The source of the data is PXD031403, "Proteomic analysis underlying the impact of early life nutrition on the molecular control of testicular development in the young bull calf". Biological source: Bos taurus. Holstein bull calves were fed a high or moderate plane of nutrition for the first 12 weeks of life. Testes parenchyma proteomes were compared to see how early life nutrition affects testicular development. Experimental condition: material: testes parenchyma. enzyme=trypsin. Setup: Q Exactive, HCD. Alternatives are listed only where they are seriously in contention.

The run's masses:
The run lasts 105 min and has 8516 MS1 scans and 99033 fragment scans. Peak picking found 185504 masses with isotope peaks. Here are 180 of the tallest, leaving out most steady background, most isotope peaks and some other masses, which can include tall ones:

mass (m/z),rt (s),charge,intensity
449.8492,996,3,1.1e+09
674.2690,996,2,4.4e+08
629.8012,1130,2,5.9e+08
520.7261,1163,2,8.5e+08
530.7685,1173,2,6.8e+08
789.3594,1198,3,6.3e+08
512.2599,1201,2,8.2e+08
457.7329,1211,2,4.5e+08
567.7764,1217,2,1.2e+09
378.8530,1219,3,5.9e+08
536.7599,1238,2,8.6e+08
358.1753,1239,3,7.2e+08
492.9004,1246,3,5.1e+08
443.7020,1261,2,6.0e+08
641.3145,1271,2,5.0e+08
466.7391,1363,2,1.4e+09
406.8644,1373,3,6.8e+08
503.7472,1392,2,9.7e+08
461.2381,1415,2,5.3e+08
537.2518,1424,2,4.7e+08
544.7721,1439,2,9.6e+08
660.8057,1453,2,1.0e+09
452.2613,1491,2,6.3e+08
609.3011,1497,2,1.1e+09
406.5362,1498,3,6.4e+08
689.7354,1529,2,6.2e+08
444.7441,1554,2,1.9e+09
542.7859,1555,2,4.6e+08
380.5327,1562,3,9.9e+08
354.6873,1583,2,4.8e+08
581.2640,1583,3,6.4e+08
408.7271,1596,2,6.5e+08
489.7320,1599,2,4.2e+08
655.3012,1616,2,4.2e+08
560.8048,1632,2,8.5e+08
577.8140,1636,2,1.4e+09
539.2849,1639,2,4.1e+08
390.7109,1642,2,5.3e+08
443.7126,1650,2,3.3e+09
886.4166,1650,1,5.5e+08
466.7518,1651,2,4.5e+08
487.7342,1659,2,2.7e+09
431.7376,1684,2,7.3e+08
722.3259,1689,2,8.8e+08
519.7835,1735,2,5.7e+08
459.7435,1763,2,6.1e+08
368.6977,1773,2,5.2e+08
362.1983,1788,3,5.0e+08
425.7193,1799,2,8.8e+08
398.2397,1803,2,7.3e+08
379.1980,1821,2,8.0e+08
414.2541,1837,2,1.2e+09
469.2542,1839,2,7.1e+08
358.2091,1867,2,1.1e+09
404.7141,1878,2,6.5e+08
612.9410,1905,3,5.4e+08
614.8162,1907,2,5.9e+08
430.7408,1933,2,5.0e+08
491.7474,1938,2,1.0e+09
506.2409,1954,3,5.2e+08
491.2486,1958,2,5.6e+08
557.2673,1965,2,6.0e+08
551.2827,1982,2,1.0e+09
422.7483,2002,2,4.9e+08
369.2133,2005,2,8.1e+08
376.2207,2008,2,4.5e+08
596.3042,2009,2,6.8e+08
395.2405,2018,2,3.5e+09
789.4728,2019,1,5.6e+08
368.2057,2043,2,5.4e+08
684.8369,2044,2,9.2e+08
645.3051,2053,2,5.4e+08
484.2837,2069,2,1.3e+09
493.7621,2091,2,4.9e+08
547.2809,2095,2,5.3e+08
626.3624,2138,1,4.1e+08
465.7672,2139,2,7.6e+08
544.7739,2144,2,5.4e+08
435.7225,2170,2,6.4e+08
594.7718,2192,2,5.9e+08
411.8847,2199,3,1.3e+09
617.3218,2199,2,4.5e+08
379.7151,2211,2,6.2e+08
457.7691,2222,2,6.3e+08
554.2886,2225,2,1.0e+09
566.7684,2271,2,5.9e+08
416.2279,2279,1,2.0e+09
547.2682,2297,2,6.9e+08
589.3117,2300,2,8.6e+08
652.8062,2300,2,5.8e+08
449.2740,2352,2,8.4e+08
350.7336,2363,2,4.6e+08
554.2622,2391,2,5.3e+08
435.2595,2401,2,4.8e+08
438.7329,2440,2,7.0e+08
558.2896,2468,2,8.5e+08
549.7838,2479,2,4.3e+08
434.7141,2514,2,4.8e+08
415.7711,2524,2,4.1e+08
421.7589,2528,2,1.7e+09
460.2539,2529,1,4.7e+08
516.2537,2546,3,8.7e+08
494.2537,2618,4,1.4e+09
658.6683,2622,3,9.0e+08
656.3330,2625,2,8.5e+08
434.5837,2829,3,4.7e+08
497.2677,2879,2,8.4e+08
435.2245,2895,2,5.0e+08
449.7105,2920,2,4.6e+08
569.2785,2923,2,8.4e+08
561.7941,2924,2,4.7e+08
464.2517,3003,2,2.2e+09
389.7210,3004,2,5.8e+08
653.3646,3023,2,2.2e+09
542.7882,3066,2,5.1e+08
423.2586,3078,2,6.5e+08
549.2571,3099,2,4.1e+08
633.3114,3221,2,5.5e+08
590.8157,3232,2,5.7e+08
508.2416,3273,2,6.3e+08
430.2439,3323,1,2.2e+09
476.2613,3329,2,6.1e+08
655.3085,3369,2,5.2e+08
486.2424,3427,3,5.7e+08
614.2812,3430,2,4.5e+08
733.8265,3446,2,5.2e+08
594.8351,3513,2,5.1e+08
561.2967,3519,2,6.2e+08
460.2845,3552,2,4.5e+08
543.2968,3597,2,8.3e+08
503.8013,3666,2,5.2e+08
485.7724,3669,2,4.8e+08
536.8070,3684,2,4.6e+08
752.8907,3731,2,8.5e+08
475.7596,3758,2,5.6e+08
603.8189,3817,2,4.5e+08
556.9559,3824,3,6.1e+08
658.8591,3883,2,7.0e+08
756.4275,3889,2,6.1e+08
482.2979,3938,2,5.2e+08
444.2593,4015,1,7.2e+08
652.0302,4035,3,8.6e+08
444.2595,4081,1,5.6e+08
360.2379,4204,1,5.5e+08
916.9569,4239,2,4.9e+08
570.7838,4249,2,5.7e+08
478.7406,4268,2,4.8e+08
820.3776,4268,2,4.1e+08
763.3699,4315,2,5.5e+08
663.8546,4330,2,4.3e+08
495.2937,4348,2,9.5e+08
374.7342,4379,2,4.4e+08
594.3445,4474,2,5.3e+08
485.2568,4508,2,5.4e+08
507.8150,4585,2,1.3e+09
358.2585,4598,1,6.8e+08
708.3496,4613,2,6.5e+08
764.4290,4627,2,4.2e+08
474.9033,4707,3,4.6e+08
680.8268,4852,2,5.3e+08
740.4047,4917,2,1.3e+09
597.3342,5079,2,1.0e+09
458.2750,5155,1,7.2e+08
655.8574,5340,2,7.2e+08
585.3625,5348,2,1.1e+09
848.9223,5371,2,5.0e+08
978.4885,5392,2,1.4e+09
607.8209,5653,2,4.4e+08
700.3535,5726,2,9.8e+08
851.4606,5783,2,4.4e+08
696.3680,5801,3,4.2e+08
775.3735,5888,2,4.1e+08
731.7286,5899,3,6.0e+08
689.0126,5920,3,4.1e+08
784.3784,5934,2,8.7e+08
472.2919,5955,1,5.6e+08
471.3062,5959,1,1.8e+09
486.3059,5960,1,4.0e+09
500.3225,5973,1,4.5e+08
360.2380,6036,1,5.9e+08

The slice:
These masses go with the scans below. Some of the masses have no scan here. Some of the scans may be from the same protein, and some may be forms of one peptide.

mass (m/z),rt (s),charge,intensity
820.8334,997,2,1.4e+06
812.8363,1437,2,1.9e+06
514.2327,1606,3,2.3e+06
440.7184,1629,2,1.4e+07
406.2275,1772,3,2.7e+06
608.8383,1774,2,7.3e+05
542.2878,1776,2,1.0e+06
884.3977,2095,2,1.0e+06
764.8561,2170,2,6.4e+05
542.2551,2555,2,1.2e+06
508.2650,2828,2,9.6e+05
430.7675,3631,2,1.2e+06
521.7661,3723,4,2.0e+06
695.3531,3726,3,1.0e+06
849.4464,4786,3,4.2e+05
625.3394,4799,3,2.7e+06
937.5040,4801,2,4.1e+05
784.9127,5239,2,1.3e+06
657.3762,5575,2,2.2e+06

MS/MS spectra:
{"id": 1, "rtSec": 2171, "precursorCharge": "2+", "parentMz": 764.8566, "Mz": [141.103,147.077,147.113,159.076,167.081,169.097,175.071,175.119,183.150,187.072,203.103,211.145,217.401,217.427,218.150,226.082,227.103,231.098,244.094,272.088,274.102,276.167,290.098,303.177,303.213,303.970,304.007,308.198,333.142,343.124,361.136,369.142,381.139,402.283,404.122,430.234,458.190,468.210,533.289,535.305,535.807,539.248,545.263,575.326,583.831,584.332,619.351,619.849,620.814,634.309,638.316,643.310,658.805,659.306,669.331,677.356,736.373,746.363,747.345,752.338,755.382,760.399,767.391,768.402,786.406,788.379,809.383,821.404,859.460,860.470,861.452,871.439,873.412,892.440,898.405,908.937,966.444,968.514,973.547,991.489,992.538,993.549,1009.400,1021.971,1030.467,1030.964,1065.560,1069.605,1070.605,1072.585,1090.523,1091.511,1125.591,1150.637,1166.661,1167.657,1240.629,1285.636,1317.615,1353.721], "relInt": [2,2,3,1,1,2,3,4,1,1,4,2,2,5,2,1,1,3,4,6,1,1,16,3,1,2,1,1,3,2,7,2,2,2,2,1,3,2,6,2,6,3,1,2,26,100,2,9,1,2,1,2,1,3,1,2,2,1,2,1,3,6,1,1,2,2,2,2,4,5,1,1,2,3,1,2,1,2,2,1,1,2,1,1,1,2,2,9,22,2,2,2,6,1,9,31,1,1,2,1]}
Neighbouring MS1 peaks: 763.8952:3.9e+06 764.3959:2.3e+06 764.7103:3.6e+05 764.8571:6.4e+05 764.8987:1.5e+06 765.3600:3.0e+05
Fragment matches:
| m/z | ion |
|---|---|
| 147.11 | y_1+ |
| 545.26 | y_5+ |
| 786.41 | y_8+ |
| 1125.59 | y_11+ |
| 1285.64 | y_12+ |
| 643.31 | y_12++ |
| 244.09 | b_2+ |
| 404.12 | b_3+ |
| 768.40 | y_8-H2O+ |
| 634.31 | y_12-H2O++ |
| 226.08 | b_2-H2O+ |
| 966.44 | b_9-H2O+ |
Peptide: DQC[Carbamidomethyl]PLEAGLHSSSK
Confidence in the match: less likely
Other possibilities: nothing close
Source protein: Supervillin (SVIL, O46385), if the peptide is right

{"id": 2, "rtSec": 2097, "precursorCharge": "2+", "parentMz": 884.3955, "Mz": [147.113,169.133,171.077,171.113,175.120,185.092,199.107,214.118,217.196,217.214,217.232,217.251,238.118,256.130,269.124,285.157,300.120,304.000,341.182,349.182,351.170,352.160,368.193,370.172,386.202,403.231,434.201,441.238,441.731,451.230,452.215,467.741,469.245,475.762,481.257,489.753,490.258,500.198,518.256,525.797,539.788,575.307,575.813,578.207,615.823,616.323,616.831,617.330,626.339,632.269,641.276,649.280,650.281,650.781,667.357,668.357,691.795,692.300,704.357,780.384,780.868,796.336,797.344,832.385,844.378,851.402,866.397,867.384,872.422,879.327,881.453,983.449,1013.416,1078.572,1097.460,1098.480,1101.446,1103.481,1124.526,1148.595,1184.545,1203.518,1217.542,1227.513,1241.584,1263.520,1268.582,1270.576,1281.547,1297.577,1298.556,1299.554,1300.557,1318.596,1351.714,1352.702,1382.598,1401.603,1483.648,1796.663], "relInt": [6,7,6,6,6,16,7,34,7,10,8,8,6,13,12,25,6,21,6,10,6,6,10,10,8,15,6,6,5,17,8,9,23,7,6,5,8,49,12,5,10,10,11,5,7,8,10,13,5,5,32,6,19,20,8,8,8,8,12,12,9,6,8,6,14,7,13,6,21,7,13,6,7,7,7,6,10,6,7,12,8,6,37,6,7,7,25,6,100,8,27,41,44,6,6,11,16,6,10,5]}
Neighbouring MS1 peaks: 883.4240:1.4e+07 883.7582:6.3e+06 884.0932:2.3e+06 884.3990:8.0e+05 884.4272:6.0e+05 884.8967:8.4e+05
Fragment matches:
| m/z | ion |
|---|---|
| 147.11 | y_1+ |
| 403.23 | y_4+ |
| 518.26 | y_5+ |
| 617.33 | y_6+ |
| 704.36 | y_7+ |
| 851.40 | y_8+ |
| 1097.46 | y_10+ |
| 1281.55 | y_12+ |
| 641.28 | y_12++ |
| 1382.60 | y_13+ |
| 691.80 | y_13++ |
| 1483.65 | y_14+ |
| 214.12 | b_2+ |
| 285.16 | b_3+ |
| 386.20 | b_4+ |
| 1217.54 | y_12-CH4SO+ |
| 1263.52 | y_12-H2O+ |
| 632.27 | y_12-H2O++ |
| 1318.60 | y_13-CH4SO+ |
| 368.19 | b_4-H2O+ |
| 469.25 | b_5-H2O+ |
| 300.12 | internal-PSD |
| 692.30 | y_13++ isotope |
Peptide: VNATTPSDMM[Oxidation]SVN[Deamidated]GQAK
Confidence in the match: more likely than not
Other possibilities: VNATTPSDM[Oxidation]MSVN[Deamidated]GQAK, less likely
Source protein: Golgi resident protein GCP60 (ACBD3, F1MRE5)

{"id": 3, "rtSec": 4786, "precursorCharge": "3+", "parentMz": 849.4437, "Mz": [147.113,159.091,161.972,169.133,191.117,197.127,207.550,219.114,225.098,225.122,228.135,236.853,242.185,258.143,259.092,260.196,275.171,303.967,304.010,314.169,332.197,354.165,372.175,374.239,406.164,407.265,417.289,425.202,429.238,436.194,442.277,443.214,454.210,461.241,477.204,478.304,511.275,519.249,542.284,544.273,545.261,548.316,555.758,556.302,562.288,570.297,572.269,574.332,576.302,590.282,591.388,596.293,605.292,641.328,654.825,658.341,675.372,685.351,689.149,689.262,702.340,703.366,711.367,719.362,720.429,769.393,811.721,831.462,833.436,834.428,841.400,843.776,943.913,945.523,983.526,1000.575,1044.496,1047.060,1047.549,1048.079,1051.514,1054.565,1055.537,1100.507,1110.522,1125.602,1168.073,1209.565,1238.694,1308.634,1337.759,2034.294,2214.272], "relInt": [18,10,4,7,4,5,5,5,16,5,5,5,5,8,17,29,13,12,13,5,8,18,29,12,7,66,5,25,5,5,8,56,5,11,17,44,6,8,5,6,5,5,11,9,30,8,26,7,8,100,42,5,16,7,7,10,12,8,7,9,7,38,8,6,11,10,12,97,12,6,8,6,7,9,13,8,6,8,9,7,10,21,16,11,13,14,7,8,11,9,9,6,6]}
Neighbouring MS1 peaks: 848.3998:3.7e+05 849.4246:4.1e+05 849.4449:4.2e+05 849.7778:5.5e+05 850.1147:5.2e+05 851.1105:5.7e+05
Fragment matches:
| m/z | ion |
|---|---|
| 147.11 | y_1+ |
| 275.17 | y_2+ |
| 570.30 | y_5+ |
| 641.33 | y_6+ |
| 769.39 | y_7+ |
| 983.53 | y_9+ |
| 1054.57 | y_10+ |
| 1125.60 | y_11+ |
| 1238.69 | y_12+ |
| 1337.76 | y_13+ |
| 1047.06 | y_20++ |
| 225.10 | b_2+ |
| 454.21 | b_4+ |
| 1110.52 | b_10+ |
| 555.76 | b_10++ |
| 1209.57 | b_11+ |
| 605.29 | b_11++ |
| 1308.63 | b_12+ |
| 654.83 | b_12++ |
| 711.37 | b_13++ |
| 258.14 | y_2-NH3+ |
| 436.19 | b_4-H2O+ |
| 596.29 | b_11-H2O++ |
| 843.78 | parent-NH3+++ |
Peptide: SHTQPVTTEEVVIAATLQASAHQK
Confidence in the match: almost certain
Other possibilities: nothing close
Source protein: a variant or close relative of Supervillin (SVIL, O46385)

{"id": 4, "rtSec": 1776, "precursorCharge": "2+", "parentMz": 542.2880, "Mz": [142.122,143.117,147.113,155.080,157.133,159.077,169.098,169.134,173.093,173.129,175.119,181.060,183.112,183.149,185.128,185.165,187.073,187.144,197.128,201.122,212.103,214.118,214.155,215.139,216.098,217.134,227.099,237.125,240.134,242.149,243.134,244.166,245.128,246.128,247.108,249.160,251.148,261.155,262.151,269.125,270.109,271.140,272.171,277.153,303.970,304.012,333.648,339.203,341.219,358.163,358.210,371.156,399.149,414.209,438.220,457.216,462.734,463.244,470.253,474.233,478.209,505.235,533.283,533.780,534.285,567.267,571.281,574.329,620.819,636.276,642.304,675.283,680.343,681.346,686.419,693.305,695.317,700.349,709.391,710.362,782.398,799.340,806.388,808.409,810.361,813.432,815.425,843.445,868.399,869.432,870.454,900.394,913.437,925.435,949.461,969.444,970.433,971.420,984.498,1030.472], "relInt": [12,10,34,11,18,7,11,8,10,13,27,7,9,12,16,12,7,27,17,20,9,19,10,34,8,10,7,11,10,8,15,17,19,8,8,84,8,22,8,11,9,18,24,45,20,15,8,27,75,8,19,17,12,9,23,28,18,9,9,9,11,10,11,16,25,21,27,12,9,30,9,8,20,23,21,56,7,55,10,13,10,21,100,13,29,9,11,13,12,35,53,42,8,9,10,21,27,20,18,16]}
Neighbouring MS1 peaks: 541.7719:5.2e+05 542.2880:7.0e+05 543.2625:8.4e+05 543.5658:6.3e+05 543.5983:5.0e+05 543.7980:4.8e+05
Fragment matches:
| m/z | ion |
|---|---|
| 147.11 | y_1+ |
| 244.17 | y_2+ |
| 341.22 | y_3+ |
| 470.25 | y_4+ |
| 700.35 | y_6+ |
| 813.43 | y_7+ |
| 870.45 | y_8+ |
| 984.50 | y_9+ |
| 214.12 | b_2+ |
| 271.14 | b_3+ |
| 533.28 | parent-H2O++ |
| 533.78 | parent-NH3++ |
Peptide: VNGLTEEPPK
Confidence in the match: almost certain
Other possibilities: nothing close
Source protein: GATA zinc finger domain containing 2A (GATAD2A, A0A3S5ZPD8)
Apparently also in the isolation window: IATYMQSDR/2 at m/z 542.76, with y_1+ 175.12, b_2+ 185.13, y_4+ 505.24, y_5+ 636.28, y_6+ 799.34, y_8+ 971.42

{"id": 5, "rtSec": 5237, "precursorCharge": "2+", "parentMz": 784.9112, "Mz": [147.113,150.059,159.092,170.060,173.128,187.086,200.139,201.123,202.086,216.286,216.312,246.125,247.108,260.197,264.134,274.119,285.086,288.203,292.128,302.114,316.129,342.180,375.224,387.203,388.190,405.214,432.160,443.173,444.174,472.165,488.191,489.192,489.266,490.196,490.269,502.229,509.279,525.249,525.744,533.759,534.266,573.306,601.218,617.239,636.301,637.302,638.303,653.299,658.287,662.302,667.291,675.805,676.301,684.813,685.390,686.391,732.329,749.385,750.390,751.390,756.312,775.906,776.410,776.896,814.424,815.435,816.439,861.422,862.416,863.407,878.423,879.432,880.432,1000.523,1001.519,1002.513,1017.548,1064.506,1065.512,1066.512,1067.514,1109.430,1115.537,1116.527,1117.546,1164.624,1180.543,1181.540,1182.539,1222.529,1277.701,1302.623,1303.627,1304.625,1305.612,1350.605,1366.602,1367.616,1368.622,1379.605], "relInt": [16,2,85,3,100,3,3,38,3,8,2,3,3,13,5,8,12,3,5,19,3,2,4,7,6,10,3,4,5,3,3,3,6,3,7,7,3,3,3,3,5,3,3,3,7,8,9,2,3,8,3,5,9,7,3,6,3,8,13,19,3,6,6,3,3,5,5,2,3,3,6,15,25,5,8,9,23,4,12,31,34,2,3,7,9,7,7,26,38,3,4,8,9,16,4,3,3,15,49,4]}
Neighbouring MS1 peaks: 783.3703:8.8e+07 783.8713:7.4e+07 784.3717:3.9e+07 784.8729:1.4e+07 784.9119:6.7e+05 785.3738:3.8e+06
Fragment matches:
| m/z | ion |
|---|---|
| 147.11 | y_1+ |
| 1017.55 | y_9+ |
| 509.28 | y_9++ |
| 1164.62 | y_10+ |
| 1277.70 | y_11+ |
| 292.13 | b_2+ |
| 405.21 | b_3+ |
| 879.43 | b_7+ |
| 1000.52 | y_9-NH3+ |
| 274.12 | b_2-H2O+ |
| 387.20 | b_3-H2O+ |
| 388.19 | b_3-NH3+ |
| 534.27 | b_4-H2O+ |
| 861.42 | b_7-H2O+ |
| 264.13 | a_2+ |
| 775.91 | parent-H2O++ |
| 776.41 | parent-H2O++ isotope |
Peptide: QYLFPETLTISEK
Confidence in the match: highly likely
Other possibilities: nothing close
Source protein: Alpha-1,6-mannosyl-glycoprotein 2-beta-N-acetylglucosaminyltransferase (MGAT2, E1BB36)

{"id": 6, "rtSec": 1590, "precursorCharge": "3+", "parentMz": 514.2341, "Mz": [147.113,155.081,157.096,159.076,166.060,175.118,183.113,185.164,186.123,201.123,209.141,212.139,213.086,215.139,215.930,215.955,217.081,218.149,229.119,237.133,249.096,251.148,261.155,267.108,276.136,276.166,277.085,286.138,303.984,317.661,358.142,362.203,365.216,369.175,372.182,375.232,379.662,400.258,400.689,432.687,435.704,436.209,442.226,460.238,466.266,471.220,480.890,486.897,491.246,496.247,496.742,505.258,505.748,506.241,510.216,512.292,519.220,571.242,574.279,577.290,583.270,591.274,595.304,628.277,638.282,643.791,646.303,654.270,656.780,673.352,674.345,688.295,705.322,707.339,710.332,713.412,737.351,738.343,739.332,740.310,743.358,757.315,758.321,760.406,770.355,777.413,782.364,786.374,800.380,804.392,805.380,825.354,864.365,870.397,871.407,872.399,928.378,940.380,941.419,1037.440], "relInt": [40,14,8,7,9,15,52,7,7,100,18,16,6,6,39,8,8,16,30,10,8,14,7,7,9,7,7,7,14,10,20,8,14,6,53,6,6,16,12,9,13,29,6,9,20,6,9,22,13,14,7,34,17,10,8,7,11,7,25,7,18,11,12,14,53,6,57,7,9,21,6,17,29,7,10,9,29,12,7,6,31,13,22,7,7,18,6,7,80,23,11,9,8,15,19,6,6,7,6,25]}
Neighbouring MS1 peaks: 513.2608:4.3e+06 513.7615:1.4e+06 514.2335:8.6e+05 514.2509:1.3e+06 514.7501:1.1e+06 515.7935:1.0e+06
Fragment matches:
| m/z | ion |
|---|---|
| 147.11 | y_1+ |
| 218.15 | y_2+ |
| 365.22 | y_3+ |
| 183.11 | y_3++ |
| 466.27 | y_4+ |
| 595.30 | y_5+ |
| 710.33 | y_6+ |
| 825.35 | y_7+ |
| 940.38 | y_8+ |
| 1037.44 | y_9+ |
| 519.22 | y_9++ |
| 583.27 | y_10++ |
| 656.78 | y_11++ |
| 229.12 | b_2+ |
| 577.29 | y_5-H2O+ |
| 510.22 | y_9-H2O++ |
| 358.14 | b_3-H2O+ |
| 928.38 | b_8-H2O+ |
| 201.12 | a_2+ |
Peptide: EVM[Oxidation]KPDDDETFAK
Confidence in the match: almost certain
Other possibilities: nothing close
Source protein: Supervillin (SVIL, O46385)

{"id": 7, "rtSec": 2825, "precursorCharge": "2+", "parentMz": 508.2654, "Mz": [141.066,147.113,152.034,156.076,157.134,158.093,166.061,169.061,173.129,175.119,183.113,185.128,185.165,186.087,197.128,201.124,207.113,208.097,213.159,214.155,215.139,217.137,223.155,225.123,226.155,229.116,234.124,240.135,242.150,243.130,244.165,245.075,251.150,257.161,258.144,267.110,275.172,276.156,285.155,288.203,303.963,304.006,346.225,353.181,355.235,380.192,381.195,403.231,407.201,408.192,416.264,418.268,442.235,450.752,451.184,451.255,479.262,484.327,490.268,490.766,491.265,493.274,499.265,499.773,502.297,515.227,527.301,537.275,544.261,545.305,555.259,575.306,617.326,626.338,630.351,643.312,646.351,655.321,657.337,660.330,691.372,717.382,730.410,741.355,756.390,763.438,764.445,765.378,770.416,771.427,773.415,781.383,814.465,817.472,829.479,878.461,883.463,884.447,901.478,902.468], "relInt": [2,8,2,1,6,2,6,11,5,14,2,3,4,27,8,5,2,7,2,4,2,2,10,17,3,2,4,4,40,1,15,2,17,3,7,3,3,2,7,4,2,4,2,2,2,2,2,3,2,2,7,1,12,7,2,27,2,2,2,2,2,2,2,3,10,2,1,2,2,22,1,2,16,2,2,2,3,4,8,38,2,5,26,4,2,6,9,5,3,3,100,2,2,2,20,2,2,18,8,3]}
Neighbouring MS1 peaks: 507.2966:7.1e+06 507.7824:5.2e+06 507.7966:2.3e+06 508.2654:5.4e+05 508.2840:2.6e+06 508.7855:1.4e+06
Fragment matches:
| m/z | ion |
|---|---|
| 147.11 | y_1+ |
| 275.17 | y_2+ |
| 765.38 | y_6+ |
| 878.46 | y_7+ |
| 251.15 | b_2+ |
| 479.26 | b_4+ |
| 240.14 | b_4++ |
| 741.36 | b_6+ |
| 257.16 | y_2-H2O+ |
| 258.14 | y_2-NH3+ |
| 346.23 | b_3-H2O+ |
| 223.16 | a_2+ |
| 499.27 | parent-H2O++ |
Peptide: HLLDFDQK
Confidence in the match: highly likely
Other possibilities: nothing close
Source protein: DNA-dependent activator of IFN-regulatory factor (ZBP1, A0A2H4GTG0)
Apparently also in the isolation window: LQIDEQLR/2 at m/z 507.78, with y_1+ 175.12, b_2+ 242.15, y_2+ 288.20, b_3+ 355.24, y_3+ 416.26, y_4+ 545.31, y_5+ 660.33, y_6+ 773.42, y_7+ 901.48

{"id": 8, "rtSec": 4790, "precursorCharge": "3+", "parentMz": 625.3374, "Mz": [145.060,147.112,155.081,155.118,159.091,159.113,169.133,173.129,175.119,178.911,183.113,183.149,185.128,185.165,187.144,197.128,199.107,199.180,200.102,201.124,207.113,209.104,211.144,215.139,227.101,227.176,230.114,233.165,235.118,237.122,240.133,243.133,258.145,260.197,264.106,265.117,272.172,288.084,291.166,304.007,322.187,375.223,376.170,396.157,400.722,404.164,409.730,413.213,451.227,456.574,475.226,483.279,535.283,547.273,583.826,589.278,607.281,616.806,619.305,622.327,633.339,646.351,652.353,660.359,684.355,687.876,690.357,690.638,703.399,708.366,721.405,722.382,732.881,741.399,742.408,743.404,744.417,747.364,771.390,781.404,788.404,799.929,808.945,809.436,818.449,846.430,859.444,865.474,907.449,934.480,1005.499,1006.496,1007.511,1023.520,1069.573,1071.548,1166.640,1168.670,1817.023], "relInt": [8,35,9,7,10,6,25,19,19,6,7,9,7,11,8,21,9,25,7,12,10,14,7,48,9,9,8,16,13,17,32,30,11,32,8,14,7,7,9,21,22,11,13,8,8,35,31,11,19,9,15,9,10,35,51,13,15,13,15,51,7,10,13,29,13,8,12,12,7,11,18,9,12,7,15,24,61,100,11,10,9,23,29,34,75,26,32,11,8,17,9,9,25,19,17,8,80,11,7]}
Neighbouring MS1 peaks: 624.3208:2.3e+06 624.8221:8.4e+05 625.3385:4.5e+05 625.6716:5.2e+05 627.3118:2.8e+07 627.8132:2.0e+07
Fragment matches:
| m/z | ion |
|---|---|
| 147.11 | y_1+ |
| 260.20 | y_2+ |
| 375.22 | y_3+ |
| 547.27 | y_5+ |
| 660.36 | y_6+ |
| 788.40 | y_7+ |
| 859.44 | y_8+ |
| 1069.57 | y_10+ |
| 1166.64 | y_11+ |
| 583.83 | y_11++ |
| 652.35 | y_12++ |
| 687.88 | y_13++ |
| 744.42 | y_14++ |
| 808.95 | y_15++ |
| 865.47 | y_16++ |
| 145.06 | b_2+ |
| 258.15 | b_3+ |
| 708.37 | b_7+ |
| 771.39 | y_7-NH3+ |
| 799.93 | y_15-H2O++ |
| 240.13 | b_3-H2O+ |
| 690.36 | b_7-H2O+ |
| 741.40 | b_15-H2O++ |
| 288.08 | internal-GDD |
| 322.19 | internal-LAH |
| 451.23 | internal-ELAH |
Peptide: GSLELAHPPIAQLGDDLK
Confidence in the match: almost certain
Other possibilities: nothing close
Source protein: Supervillin (SVIL, O46385)

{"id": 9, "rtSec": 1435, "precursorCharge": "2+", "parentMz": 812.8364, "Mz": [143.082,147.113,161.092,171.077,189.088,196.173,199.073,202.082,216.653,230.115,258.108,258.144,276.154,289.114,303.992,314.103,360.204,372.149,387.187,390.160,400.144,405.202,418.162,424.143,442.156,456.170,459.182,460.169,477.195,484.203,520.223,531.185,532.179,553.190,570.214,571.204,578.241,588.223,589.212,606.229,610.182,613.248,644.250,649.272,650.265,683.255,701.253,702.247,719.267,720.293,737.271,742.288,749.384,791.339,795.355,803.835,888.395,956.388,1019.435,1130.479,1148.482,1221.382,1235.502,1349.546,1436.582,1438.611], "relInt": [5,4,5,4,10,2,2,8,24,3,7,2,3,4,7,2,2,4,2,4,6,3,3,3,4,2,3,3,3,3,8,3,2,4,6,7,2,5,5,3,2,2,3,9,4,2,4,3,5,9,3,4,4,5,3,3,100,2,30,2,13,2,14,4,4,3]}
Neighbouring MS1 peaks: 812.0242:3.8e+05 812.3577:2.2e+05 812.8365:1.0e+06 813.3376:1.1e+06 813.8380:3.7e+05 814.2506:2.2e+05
Fragment matches:
| m/z | ion |
|---|---|
| 147.11 | y_1+ |
| 276.15 | y_2+ |
| 405.20 | y_3+ |
| 520.22 | y_4+ |
| 649.27 | y_5+ |
| 720.29 | y_6+ |
| 791.34 | y_7+ |
| 888.40 | y_8+ |
| 1019.44 | y_9+ |
| 1148.48 | y_10+ |
| 1235.50 | y_11+ |
| 1349.55 | y_12+ |
| 1436.58 | y_13+ |
| 189.09 | b_2+ |
| 390.16 | b_4+ |
| 477.20 | b_5+ |
| 606.23 | b_6+ |
| 737.27 | b_7+ |
| 258.14 | y_2-H2O+ |
| 387.19 | y_3-H2O+ |
| 1130.48 | y_10-H2O+ |
| 171.08 | b_2-H2O+ |
| 258.11 | b_3-H2O+ |
| 372.15 | b_4-H2O+ |
| 459.18 | b_5-H2O+ |
| 460.17 | b_5-NH3+ |
| 588.22 | b_6-H2O+ |
| 589.21 | b_6-NH3+ |
| 719.27 | b_7-H2O+ |
| 161.09 | a_2+ |
| 578.24 | a_6+ |
| 803.84 | parent-H2O++ |
| 143.08 | internal-AA |
| 202.08 | internal-SN |
| 289.11 | internal-SNS |
| 484.20 | internal-PAAED |
| 613.25 | internal-PAAEDE |
Peptide: STSNSEMPAAEDEEK
Confidence in the match: almost certain
Other possibilities: nothing close
Source protein: Supervillin (SVIL, O46385)

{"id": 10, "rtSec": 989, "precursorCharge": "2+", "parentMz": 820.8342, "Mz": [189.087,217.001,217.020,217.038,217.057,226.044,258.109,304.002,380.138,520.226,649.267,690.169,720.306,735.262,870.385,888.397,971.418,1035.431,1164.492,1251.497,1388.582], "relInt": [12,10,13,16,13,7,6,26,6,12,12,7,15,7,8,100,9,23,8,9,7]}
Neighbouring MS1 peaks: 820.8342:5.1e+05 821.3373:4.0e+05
Compared with scan 9, this peptide measures about 16.00 Da heavier. The peaks in common include that scan's b_2+, y_4+, y_5+, y_6+ and y_8+. Moved by the same mass: scan 9's y_9+ to 1035.43, y_11+ to 1251.50.
Fragment matches:
| m/z | ion |
|---|---|
| 520.23 | y_4+ |
| 649.27 | y_5+ |
| 720.31 | y_6+ |
| 888.40 | y_8+ |
| 1035.43 | y_9+ |
| 1251.50 | y_11+ |
| 189.09 | b_2+ |
| 870.39 | y_8-H2O+ |
| 1388.58 | y_13-CH4SO+ |
| 258.11 | b_3-H2O+ |
| 735.26 | b_7-H2O+ |
Peptide: STSNSEM[Oxidation]PAAEDEEK
Confidence in the match: almost certain
Other possibilities: nothing close
Source protein: Supervillin (SVIL, O46385)

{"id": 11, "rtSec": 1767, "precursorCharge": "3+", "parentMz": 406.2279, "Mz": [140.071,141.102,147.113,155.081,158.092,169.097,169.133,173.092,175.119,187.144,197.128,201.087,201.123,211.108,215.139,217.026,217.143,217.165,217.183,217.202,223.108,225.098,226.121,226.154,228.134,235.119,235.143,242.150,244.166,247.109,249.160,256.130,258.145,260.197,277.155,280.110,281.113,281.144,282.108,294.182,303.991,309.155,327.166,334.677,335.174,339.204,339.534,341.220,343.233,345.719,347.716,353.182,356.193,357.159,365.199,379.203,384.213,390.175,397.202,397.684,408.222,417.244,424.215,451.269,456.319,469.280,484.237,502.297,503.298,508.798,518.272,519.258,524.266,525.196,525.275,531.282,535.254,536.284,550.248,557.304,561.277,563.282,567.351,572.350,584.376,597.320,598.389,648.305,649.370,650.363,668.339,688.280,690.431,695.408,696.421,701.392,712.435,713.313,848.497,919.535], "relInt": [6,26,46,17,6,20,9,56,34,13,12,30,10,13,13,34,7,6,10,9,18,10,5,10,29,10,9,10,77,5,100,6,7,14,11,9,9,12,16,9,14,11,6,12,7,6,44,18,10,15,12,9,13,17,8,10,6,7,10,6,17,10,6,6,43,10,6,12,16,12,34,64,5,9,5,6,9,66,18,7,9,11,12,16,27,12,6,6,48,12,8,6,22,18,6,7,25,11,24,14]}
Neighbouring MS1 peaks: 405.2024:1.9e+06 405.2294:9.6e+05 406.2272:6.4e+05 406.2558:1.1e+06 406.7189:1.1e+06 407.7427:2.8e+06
Fragment matches:
| m/z | ion |
|---|---|
| 147.11 | y_1+ |
| 260.20 | y_2+ |
| 456.32 | y_4+ |
| 690.43 | y_6+ |
| 345.72 | y_6++ |
| 848.50 | y_8+ |
| 919.54 | y_9+ |
| 508.80 | y_10++ |
| 339.53 | y_10+++ |
| 201.09 | b_2+ |
| 451.27 | y_9-H2O++ |
| 173.09 | a_2+ |
Peptide: AEPASAPHPVLK
Confidence in the match: almost certain
Other possibilities: nothing close
Source protein: GATA zinc finger domain containing 2A (GATAD2A, A0A3S5ZPD8)
Apparently also in the isolation window: VQQLVPK/2 at m/z 406.25, with b_2+ 228.13, y_2+ 244.17, y_3+ 343.23, b_3+ 356.19, b_4+ 469.28, y_5+ 584.38, y_6+ 712.44

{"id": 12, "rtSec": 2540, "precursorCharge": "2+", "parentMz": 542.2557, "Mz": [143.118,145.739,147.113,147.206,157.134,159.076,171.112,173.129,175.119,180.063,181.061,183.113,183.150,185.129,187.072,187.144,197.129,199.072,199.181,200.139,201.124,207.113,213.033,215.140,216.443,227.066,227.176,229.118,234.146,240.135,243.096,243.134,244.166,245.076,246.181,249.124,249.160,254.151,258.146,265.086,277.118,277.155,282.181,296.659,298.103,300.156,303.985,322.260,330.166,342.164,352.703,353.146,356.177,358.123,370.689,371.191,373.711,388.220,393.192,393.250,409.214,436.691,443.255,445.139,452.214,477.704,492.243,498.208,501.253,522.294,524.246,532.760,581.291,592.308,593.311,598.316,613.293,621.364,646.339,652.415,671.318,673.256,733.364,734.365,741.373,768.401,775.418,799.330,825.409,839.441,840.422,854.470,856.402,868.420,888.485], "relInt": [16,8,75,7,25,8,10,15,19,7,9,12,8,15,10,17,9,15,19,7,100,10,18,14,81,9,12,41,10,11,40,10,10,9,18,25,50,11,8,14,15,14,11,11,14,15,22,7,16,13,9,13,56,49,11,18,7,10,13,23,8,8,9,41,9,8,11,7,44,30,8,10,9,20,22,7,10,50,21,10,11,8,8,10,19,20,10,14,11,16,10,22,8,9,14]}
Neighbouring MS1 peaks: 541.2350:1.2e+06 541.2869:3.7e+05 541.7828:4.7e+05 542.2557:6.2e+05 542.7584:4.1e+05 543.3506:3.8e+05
Fragment matches:
| m/z | ion |
|---|---|
| 147.11 | y_1+ |
| 246.18 | y_2+ |
| 393.25 | y_3+ |
| 522.29 | y_4+ |
| 621.36 | y_5+ |
| 768.40 | y_6+ |
| 839.44 | y_7+ |
| 245.08 | b_2+ |
| 227.07 | b_2-H2O+ |
| 298.10 | b_3-H2O+ |
| 445.14 | b_4-H2O+ |
| 673.26 | b_6-H2O+ |
Peptide: EDAM[Oxidation]VEFVK
Confidence in the match: almost certain
Other possibilities: nothing close
Source protein: Golgi resident protein GCP60 (ACBD3, F1MRE5)

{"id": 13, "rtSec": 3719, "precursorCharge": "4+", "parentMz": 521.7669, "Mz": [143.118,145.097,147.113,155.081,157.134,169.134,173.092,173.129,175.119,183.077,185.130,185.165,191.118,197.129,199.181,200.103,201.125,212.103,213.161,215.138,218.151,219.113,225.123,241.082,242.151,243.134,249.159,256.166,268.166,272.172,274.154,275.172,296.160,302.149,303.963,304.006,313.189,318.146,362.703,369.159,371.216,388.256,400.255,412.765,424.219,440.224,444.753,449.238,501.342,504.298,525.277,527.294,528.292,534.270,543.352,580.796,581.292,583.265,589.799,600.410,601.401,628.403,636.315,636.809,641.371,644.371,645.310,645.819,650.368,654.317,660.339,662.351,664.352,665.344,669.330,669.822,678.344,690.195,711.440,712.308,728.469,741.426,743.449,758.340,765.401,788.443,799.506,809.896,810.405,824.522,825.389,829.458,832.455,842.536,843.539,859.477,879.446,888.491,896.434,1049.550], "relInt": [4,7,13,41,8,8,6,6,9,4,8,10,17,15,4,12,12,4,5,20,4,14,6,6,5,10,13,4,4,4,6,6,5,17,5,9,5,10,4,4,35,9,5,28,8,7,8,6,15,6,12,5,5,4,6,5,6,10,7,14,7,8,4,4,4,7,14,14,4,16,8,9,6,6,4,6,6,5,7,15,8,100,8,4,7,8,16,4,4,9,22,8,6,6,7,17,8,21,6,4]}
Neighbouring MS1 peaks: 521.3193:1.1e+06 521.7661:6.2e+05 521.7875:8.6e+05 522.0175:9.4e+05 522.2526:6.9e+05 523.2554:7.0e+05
Fragment matches:
| m/z | ion |
|---|---|
| 147.11 | y_1+ |
| 218.15 | y_2+ |
| 145.10 | y_3++ |
| 527.29 | y_5+ |
| 664.35 | y_6+ |
| 765.40 | y_7+ |
| 879.45 | y_8+ |
| 440.22 | y_8++ |
| 1049.55 | y_10+ |
| 525.28 | y_10++ |
| 589.80 | y_11++ |
| 654.32 | y_12++ |
| 173.09 | b_2+ |
| 449.24 | b_4+ |
| 678.34 | b_6+ |
| 201.13 | y_2-NH3+ |
| 580.80 | y_11-H2O++ |
| 581.29 | y_11-NH3++ |
| 645.31 | y_12-H2O++ |
| 809.90 | y_15-NH3++ |
| 155.08 | b_2-H2O+ |
| 318.15 | b_3-H2O+ |
| 660.34 | b_6-H2O+ |
| 810.41 | y_15-NH3++ isotope |
Peptide: ATYIQTVEEGINTHTHAAK
Confidence in the match: almost certain
Other possibilities: nothing close
Source protein: Supervillin (SVIL, O46385)
Apparently also in the isolation window: AIAFLQQPR/2 at m/z 522.30, with y_1+ 175.12, b_2+ 185.13, b_3+ 256.17, y_2+ 272.17, y_4+ 528.29, y_5+ 641.37, y_6+ 788.44, y_7+ 859.48

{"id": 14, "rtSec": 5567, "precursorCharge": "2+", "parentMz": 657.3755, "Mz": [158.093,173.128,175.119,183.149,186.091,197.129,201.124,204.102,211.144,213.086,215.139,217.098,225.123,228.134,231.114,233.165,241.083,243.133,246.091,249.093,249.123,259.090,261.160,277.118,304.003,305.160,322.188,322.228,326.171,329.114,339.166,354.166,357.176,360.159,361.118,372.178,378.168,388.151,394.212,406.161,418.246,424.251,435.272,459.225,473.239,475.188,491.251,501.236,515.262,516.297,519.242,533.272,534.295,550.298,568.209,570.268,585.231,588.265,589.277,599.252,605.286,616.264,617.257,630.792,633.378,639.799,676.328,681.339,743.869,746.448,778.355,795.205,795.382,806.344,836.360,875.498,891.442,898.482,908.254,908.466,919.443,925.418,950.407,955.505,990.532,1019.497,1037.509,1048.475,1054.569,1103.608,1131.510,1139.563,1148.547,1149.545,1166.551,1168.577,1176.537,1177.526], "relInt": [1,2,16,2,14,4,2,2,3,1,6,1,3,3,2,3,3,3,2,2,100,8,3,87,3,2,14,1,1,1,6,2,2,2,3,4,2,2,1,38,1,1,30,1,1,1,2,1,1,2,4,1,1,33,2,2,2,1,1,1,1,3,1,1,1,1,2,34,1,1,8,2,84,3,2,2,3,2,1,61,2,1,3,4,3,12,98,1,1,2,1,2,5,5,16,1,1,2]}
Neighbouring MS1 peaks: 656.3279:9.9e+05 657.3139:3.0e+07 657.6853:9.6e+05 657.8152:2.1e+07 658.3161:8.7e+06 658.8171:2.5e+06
Fragment matches:
| m/z | ion |
|---|---|
| 175.12 | y_1+ |
| 534.30 | y_4+ |
| 633.38 | y_5+ |
| 746.45 | y_6+ |
| 875.50 | y_7+ |
| 990.53 | y_8+ |
| 1103.61 | y_9+ |
| 211.14 | b_2+ |
| 158.09 | y_1-NH3+ |
| 183.15 | a_2+ |
Peptide: PLLDEIVPVYR
Confidence in the match: about even
Other possibilities: nothing close
Source protein: Golgi resident protein GCP60 (ACBD3, F1MRE5), if the peptide is right

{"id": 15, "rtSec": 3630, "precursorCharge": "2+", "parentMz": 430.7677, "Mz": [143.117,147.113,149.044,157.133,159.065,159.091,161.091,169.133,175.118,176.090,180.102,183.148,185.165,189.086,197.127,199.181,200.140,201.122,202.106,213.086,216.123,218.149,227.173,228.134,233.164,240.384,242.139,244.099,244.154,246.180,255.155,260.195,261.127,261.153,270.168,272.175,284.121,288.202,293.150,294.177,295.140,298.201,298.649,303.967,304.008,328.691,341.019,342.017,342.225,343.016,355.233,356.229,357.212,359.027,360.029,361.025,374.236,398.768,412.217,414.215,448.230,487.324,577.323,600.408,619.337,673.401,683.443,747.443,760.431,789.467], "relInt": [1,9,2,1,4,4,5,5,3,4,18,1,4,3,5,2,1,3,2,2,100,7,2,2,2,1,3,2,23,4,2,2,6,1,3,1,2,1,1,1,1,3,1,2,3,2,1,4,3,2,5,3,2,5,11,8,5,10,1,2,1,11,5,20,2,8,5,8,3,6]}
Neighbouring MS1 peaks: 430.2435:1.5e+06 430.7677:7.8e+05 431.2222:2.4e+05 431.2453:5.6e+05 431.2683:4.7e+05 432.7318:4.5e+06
Fragment matches:
| m/z | ion |
|---|---|
| 147.11 | y_1+ |
| 246.18 | y_2+ |
| 374.24 | y_3+ |
| 487.32 | y_4+ |
| 600.41 | y_5+ |
| 747.44 | y_6+ |
| 261.13 | b_2+ |
| 356.23 | y_3-H2O+ |
| 357.21 | y_3-NH3+ |
| 683.44 | y_6-CH4SO+ |
| 197.13 | b_2-CH4SO+ |
| 398.77 | parent-CH4SO++ |
Peptide: LM[Oxidation]LLQVK
Confidence in the match: almost certain
Other possibilities: nothing close
Source protein: Supervillin (SVIL, O46385)

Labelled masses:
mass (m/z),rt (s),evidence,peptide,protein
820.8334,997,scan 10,STSNSEM[Oxidation]PAAEDEEK,SVIL
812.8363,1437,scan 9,STSNSEMPAAEDEEK,SVIL
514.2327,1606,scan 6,EVM[Oxidation]KPDDDETFAK,SVIL
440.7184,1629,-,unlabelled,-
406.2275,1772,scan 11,AEPASAPHPVLK,GATAD2A
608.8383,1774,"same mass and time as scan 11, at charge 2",AEPASAPHPVLK,GATAD2A
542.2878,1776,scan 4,VNGLTEEPPK,GATAD2A
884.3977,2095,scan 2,VNATTPSDMM[Oxidation]SVN[Deamidated]GQAK (site uncertain),ACBD3
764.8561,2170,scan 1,DQC[Carbamidomethyl]PLEAGLHSSSK (only a guess),"SVIL, if the peptide is right"
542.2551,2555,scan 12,EDAM[Oxidation]VEFVK,ACBD3
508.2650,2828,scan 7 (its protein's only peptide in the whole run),HLLDFDQK,ZBP1 (rests on one peptide)
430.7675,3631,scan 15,LM[Oxidation]LLQVK,SVIL
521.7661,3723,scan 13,ATYIQTVEEGINTHTHAAK,SVIL
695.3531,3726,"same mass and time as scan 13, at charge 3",ATYIQTVEEGINTHTHAAK,SVIL
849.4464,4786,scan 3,SHTQPVTTEEVVIAATLQASAHQK,a variant or close relative of SVIL
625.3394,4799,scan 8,GSLELAHPPIAQLGDDLK,SVIL
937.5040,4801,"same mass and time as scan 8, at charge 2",GSLELAHPPIAQLGDDLK,SVIL
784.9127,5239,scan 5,QYLFPETLTISEK,MGAT2
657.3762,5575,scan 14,PLLDEIVPVYR (uncertain),"ACBD3, if the peptide is right"

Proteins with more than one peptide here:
- Scans 2 and 12: 2 peptides of Golgi resident protein GCP60 (ACBD3, F1MRE5). These scans cover residues 155-163 and 323-339 of its 528 residues. Scan 14 may belong here too.
- Scans 3, 6, 8, 9, 10, 13 and 15: 6 peptides of Supervillin (SVIL, O46385) or of its close relatives. Scan 1 may belong here too.
- Scans 4 and 11: 2 peptides of GATA zinc finger domain containing 2A (GATAD2A, A0A3S5ZPD8). These scans cover residues 122-131 and 494-505 of its 639 residues.